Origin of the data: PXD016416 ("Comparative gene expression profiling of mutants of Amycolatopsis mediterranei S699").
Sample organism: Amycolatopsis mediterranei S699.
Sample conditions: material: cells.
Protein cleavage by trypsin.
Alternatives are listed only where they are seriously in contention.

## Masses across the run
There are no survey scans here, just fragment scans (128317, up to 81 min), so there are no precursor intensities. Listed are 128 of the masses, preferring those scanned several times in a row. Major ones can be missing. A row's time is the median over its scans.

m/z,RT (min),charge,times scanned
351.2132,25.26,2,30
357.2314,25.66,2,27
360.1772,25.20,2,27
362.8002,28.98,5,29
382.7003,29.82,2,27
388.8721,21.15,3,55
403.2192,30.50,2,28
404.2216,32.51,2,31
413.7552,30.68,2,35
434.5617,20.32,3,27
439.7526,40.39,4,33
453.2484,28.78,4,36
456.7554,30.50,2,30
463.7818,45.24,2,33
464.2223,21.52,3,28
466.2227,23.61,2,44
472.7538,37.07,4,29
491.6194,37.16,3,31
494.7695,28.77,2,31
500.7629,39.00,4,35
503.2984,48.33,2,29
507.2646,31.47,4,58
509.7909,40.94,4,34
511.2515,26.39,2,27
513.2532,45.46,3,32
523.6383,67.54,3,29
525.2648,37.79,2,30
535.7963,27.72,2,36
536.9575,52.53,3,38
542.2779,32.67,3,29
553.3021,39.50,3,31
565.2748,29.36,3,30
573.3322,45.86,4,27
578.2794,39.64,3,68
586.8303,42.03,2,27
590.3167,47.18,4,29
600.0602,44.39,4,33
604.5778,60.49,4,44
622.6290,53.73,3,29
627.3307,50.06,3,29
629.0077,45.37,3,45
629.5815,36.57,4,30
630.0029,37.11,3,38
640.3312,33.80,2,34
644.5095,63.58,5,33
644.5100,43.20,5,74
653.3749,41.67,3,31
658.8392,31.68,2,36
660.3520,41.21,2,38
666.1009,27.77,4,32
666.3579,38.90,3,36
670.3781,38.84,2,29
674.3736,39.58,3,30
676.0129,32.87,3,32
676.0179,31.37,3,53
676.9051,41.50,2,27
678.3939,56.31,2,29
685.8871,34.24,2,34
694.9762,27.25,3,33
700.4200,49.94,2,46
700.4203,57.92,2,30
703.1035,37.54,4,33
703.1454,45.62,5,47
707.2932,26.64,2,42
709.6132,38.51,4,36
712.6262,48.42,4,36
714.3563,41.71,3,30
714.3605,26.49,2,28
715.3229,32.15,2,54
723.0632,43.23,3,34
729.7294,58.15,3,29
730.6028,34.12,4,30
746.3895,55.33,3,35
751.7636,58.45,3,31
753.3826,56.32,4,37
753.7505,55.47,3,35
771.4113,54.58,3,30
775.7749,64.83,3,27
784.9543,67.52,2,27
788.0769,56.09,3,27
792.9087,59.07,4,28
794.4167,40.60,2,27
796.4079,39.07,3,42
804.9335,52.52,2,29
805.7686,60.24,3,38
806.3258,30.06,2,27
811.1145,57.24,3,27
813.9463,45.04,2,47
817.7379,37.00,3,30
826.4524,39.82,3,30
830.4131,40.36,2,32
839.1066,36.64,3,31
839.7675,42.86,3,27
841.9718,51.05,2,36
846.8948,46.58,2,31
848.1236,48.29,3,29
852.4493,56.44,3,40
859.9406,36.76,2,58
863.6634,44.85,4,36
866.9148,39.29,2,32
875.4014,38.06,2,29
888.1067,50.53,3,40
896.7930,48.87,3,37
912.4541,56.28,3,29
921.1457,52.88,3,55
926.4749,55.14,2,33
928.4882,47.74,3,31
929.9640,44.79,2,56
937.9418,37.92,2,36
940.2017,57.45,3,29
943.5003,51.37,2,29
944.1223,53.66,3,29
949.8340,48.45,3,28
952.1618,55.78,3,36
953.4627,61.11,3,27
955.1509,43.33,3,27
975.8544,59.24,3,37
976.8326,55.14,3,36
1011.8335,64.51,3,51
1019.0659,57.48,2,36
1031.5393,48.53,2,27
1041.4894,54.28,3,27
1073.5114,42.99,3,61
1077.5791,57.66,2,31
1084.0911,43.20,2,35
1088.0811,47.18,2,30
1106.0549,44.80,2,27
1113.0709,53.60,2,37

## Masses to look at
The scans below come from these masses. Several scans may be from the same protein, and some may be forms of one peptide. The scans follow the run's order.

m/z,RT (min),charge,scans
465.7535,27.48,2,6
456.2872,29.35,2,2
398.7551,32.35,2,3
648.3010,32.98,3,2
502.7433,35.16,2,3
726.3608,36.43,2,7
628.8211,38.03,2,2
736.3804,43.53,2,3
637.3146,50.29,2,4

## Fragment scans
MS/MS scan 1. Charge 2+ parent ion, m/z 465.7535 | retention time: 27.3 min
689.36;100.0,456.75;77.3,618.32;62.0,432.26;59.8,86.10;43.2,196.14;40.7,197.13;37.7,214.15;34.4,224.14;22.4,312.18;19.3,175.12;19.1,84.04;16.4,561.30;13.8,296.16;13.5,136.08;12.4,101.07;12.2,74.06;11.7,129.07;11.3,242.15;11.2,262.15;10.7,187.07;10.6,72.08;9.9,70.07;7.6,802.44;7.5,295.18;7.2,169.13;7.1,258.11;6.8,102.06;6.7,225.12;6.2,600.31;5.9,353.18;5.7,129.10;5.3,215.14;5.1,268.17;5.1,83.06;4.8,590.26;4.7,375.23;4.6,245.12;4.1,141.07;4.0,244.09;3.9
Assignment: QLAGEGLSR
Assignment confidence: near certain, 99%
Peak annotations:
y7 689.36
precursor-H2O^2 456.75
y6 618.32
y4 432.26
immonium L/I 86.10
a2 214.15
b2-H2O 224.14
y1 175.12
immonium E-H2O 84.04
y5 561.30
b3-NH3 296.16
a1 101.07
AG internal 129.07
b2 242.15
y2 262.15
GE internal 187.07
y8 802.44
b3-H2O 295.18
AGE internal 258.11
immonium E 102.06
b2-NH3 225.12
y6-H2O 600.31
b4-NH3 353.18
y3 375.23
y2-NH3 245.12
GEG internal 244.09

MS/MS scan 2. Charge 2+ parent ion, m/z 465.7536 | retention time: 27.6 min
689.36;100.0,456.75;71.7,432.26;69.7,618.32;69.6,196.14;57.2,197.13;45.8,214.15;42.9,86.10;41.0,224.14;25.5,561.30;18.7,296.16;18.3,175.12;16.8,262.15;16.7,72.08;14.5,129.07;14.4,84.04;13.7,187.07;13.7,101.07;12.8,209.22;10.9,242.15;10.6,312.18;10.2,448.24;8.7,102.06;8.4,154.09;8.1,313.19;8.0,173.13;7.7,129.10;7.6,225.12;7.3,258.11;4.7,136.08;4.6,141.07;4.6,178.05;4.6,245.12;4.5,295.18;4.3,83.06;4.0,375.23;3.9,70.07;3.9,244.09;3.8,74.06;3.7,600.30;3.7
Same precursor as scan 1 and at about the same time. The peaks in common include scan 1's b2, y1, y2, y3, y4, y5, y6 and y7.
Assignment: QLAGEGLSR
Assignment confidence: near certain, 99%
Peak annotations:
y7 689.36
precursor-H2O^2 456.75
y4 432.26
y6 618.32
a2 214.15
immonium L/I 86.10
b2-H2O 224.14
y5 561.30
b3-NH3 296.16
y1 175.12
y2 262.15
AG internal 129.07
immonium E-H2O 84.04
GE internal 187.07
a1 101.07
b2 242.15
immonium E 102.06
b3 313.19
b2-NH3 225.12
AGE internal 258.11
y2-NH3 245.12
b3-H2O 295.18
y3 375.23
GEG internal 244.09
y6-H2O 600.30

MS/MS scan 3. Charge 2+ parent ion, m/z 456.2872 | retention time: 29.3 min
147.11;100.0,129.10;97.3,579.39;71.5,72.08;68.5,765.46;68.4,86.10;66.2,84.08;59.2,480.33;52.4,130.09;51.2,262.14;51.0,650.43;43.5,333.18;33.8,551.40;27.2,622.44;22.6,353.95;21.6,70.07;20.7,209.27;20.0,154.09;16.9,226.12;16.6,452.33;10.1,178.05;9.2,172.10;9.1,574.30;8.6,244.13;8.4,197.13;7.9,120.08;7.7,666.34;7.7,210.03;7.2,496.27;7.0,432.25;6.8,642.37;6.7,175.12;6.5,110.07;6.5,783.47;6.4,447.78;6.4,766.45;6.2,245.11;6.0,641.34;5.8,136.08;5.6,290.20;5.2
Assignment: RIPIVADK
Assignment confidence: near certain, 99%
Peak annotations:
y1 147.11
y1-H2O 129.10
b5 579.39
immonium V 72.08
b7 765.46
immonium L/I 86.10
immonium K-NH3 84.08
b4 480.33
y1-NH3 130.09
y2 262.14
b6 650.43
y3 333.18
a5 551.40
a6 622.44
immonium P 70.07
a4 452.33
y2-H2O 244.13
y4 432.25
precursor-NH3^2 447.78
y2-NH3 245.11
b5^2 290.20

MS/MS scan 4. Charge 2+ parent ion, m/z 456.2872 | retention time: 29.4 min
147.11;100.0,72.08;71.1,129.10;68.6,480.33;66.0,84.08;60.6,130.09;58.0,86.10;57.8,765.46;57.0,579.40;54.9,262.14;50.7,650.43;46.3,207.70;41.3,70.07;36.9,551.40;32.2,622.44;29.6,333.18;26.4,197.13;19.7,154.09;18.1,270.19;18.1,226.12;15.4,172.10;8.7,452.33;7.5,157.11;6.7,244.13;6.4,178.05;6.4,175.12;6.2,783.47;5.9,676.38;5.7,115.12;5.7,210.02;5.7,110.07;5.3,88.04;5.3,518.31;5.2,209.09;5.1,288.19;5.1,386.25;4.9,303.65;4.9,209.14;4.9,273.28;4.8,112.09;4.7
Same precursor as scan 3 and at about the same time. Recurring here: that scan's b4, b5, b6, b7, y1, y2 and y3.
Assignment: RIPIVADK
Assignment confidence: near certain, 99%
Peak annotations:
y1 147.11
immonium V 72.08
y1-H2O 129.10
b4 480.33
immonium K-NH3 84.08
y1-NH3 130.09
immonium L/I 86.10
b7 765.46
b5 579.40
y2 262.14
b6 650.43
immonium P 70.07
a5 551.40
a6 622.44
y3 333.18
b2 270.19
y2-H2O 244.13
immonium D 88.04
immonium R-NH3 112.09

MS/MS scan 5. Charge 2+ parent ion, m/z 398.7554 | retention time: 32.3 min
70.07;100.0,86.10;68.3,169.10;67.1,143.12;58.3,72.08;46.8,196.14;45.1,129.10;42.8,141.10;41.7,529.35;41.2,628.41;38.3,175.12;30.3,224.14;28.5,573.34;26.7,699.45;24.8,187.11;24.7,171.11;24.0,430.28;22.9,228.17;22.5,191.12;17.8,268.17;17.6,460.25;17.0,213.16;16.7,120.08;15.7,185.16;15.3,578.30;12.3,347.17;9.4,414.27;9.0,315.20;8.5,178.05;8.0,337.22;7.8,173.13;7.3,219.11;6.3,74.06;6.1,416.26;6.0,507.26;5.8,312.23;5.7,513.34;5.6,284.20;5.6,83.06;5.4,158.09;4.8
Assignment: PAVVAALR
Assignment confidence: near certain, 99%
Peak annotations:
immonium P 70.07
immonium L/I 86.10
b2 169.10
AV-CO internal 143.12
immonium V 72.08
a2 141.10
y5 529.35
y6 628.41
y1 175.12
y7 699.45
AV internal 171.11
y4 430.28
b3 268.17
y1-NH3 158.09

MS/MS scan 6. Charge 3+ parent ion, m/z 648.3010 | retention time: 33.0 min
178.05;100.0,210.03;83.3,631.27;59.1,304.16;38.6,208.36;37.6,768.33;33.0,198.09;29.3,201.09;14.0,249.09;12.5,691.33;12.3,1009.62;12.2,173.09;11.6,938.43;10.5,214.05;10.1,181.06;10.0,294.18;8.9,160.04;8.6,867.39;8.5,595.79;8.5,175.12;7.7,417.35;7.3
Assignment: AETM[Oxidation]LGDTAVAVHPDDER
Assignment confidence: very likely, 90%
Peak annotations:
y5 631.27
y2 304.16
y6 768.33
b2 201.09
y13^2 691.33
a2 173.09
y8 938.43
y7 867.39
y1 175.12

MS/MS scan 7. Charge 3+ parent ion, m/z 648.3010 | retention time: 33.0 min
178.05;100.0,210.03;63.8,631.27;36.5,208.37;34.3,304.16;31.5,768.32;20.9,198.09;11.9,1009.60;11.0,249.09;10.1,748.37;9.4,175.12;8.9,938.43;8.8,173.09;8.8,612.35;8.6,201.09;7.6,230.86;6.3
Same precursor as scan 6 and at about the same time. The peaks in common include that scan's b2, y1, y2, y5, y6 and y8.
Assignment: AETM[Oxidation]LGDTAVAVHPDDER
Assignment confidence: very likely, 90%
Peak annotations:
y5 631.27
y2 304.16
y6 768.32
y1 175.12
y8 938.43
a2 173.09
b2 201.09

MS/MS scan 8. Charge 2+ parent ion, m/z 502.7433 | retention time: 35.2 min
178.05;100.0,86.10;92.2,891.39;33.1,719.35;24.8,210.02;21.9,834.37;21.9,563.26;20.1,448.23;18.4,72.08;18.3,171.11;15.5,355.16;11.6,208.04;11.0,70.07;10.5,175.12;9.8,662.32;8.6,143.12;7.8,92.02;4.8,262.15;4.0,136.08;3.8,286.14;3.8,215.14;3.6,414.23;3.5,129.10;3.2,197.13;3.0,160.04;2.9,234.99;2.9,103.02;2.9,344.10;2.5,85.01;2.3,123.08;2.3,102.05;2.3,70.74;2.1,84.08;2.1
Assignment: LGDGVDWSR
Assignment confidence: near certain, 99%
Peak annotations:
immonium L/I 86.10
y8 891.39
y6 719.35
y7 834.37
y4 563.26
y3 448.23
immonium V 72.08
b2 171.11
y1 175.12
y5 662.32
a2 143.12
y2 262.15
b3 286.14

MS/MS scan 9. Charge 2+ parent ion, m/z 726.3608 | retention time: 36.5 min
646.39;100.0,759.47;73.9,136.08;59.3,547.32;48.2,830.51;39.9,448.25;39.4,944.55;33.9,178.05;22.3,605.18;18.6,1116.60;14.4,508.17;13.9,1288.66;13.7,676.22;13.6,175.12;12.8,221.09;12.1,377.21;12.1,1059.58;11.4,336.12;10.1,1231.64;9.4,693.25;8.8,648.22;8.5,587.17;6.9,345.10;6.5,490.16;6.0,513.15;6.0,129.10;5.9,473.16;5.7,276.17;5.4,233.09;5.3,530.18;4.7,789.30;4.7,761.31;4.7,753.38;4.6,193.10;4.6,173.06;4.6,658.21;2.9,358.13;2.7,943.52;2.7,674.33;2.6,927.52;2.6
Assignment: YGDGDNAIVVATTR
Assignment confidence: near certain, 99%
Peak annotations:
y6 646.39
y7 759.47
immonium Y 136.08
y5 547.32
y8 830.51
y4 448.25
y9 944.55
b6-NH3 605.18
y11 1116.60
b5 508.17
y13 1288.66
b7-NH3 676.22
y1 175.12
b2 221.09
y3 377.21
y10 1059.58
b3 336.12
y12 1231.64
b7 693.25
GDGD internal 345.10
b5-H2O 490.16
y2 276.17
b8-NH3 789.30
a2 193.10
GD internal 173.06
GDNA internal 358.13
y9-NH3 927.52

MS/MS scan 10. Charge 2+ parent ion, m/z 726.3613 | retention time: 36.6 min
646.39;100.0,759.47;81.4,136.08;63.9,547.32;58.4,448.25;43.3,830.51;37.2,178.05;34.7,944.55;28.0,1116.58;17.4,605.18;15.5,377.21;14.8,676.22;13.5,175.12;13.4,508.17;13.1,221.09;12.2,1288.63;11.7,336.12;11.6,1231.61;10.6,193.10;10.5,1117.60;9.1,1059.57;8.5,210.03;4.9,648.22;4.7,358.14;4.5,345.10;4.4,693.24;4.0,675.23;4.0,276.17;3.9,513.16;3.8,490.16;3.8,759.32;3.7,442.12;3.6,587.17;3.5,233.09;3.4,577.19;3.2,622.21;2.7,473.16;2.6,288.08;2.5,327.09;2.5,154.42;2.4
Same precursor as scan 9 and at about the same time. Recurring here: scan 9's y6, y7, y8, y9, y10, y11, y12 and y13.
Assignment: YGDGDNAIVVATTR
Assignment confidence: near certain, 99%
Peak annotations:
y6 646.39
y7 759.47
immonium Y 136.08
y5 547.32
y4 448.25
y8 830.51
y9 944.55
y11 1116.58
b6-NH3 605.18
y3 377.21
b7-NH3 676.22
y1 175.12
b5 508.17
b2 221.09
y13 1288.63
b3 336.12
y12 1231.61
a2 193.10
y10 1059.57
GDNA internal 358.14
GDGD internal 345.10
b7 693.24
b7-H2O 675.23
y2 276.17
b5-H2O 490.16
b6 622.21
DGD internal 288.08

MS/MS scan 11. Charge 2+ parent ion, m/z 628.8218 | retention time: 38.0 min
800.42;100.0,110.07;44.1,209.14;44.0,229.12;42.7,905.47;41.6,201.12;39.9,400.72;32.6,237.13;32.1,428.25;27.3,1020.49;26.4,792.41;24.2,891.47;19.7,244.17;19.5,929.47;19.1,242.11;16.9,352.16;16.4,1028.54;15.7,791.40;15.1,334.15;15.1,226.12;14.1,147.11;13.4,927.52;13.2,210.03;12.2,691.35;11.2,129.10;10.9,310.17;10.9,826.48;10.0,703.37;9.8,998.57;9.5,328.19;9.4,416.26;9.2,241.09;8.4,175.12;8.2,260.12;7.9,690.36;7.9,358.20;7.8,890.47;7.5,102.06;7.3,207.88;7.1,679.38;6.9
Assignment: HVDPEFGTGAVK
Assignment confidence: very likely, 90%
Peak annotations:
immonium H 110.07
a2 209.14
y9 905.47
b2 237.13
y10 1020.49
b3 352.16
b3-H2O 334.15
y1 147.11
y1-H2O 129.10
immonium E 102.06
y7 679.38

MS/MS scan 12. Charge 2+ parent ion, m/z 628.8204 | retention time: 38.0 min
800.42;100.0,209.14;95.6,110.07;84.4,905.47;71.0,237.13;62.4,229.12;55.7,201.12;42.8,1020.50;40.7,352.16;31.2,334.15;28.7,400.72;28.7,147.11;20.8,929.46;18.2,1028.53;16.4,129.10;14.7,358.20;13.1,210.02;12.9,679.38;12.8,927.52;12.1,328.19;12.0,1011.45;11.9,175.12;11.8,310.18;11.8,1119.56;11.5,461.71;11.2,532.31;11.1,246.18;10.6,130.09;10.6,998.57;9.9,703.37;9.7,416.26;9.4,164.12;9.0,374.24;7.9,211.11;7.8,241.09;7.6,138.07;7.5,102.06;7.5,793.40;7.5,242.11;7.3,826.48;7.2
The same precursor as scan 11 and at about the same time. Shared peaks include that scan's b2, b3, y1, y7, y9 and y10.
Assignment: HVDPEFGTGAVK
Assignment confidence: near certain, 99%
Peak annotations:
a2 209.14
immonium H 110.07
y9 905.47
b2 237.13
y10 1020.50
b3 352.16
b3-H2O 334.15
y1 147.11
y1-H2O 129.10
y7 679.38
b10 1011.45
y11 1119.56
b9-H2O^2 461.71
y6 532.31
y2 246.18
y1-NH3 130.09
y4 374.24
immonium E 102.06

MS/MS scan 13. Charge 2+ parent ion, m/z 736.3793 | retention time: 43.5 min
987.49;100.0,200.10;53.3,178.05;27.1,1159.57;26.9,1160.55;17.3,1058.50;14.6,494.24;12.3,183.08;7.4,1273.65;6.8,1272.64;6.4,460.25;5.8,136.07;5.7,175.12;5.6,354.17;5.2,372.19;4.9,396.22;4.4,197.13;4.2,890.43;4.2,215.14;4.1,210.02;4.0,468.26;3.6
Assignment: AQITAPGPFEGLDR
Assignment confidence: very likely, 90%
Peak annotations:
y9 987.49
b2 200.10
y11 1159.57
y9^2 494.24
b2-NH3 183.08
y12+i 1273.65
y12 1272.64
y4 460.25
y1 175.12
b4-H2O 396.22
IT-H2O internal 197.13
y8 890.43
IT internal 215.14

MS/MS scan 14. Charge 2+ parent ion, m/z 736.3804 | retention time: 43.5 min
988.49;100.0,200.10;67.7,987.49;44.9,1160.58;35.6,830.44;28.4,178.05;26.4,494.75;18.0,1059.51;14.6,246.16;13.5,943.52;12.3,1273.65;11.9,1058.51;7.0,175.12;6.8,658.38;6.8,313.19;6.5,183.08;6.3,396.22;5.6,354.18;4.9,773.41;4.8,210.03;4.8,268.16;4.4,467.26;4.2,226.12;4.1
Same precursor as scan 13 and at about the same time. The peaks in common include that scan's b2, y1 and y9.
Assignment: AQITAPGPFEGLDR
Assignment confidence: very likely, 90%
Peak annotations:
b2 200.10
y9 987.49
y10 1058.51
y1 175.12
b3 313.19
b2-NH3 183.08
b4-H2O 396.22
b5-H2O 467.26
APG internal 226.12

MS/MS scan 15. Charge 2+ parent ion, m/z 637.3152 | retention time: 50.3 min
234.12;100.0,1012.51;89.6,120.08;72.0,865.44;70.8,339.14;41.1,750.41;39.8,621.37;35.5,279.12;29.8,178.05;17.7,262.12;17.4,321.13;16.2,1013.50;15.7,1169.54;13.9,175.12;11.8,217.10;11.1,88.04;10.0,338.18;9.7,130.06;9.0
Assignment: NFFDEGLIYR
Assignment confidence: near certain, 99%
Peak annotations:
a2 234.12
y8 1012.51
immonium F 120.08
y7 865.44
y6 750.41
y5 621.37
b2 262.12
y1 175.12
immonium D 88.04
y2 338.18

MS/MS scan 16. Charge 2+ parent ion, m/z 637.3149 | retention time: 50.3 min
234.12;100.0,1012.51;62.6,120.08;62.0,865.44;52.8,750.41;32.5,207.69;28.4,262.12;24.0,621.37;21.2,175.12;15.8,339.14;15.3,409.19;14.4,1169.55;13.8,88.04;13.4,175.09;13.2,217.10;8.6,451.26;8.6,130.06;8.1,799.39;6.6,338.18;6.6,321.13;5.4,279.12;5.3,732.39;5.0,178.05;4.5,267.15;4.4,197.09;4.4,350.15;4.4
The same precursor as scan 15 and at about the same time. The peaks in common include that scan's b2, y1, y2, y5, y6, y7 and y8.
Assignment: NFFDEGLIYR
Assignment confidence: near certain, 99%
Peak annotations:
a2 234.12
y8 1012.51
immonium F 120.08
y7 865.44
y6 750.41
b2 262.12
y5 621.37
y1 175.12
b3 409.19
immonium D 88.04
y3 451.26
y2 338.18
y6-H2O 732.39

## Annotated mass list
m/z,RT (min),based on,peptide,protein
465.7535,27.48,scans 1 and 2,QLAGEGLSR,valS
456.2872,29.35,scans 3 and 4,RIPIVADK,valS
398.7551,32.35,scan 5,PAVVAALR,valS
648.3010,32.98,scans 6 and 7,AETM[Oxidation]LGDTAVAVHPDDER,valS
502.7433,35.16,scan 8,LGDGVDWSR,valS
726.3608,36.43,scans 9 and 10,YGDGDNAIVVATTR,valS
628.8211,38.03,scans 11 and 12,HVDPEFGTGAVK,valS
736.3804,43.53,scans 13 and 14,AQITAPGPFEGLDR,valS
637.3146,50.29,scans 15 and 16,NFFDEGLIYR,valS

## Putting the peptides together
- Scans 1, 2, 3, 4, 5, 6, 7, 8, 9, 10, 11, 12, 13, 14, 15 and 16: 9 peptides of Valine--tRNA ligase (valS, A0A9R0UC02). These scans cover residues 104-112, 142-150, 169-178, 212-243, 260-279, 307-320 and 325-332 of its 873 residues.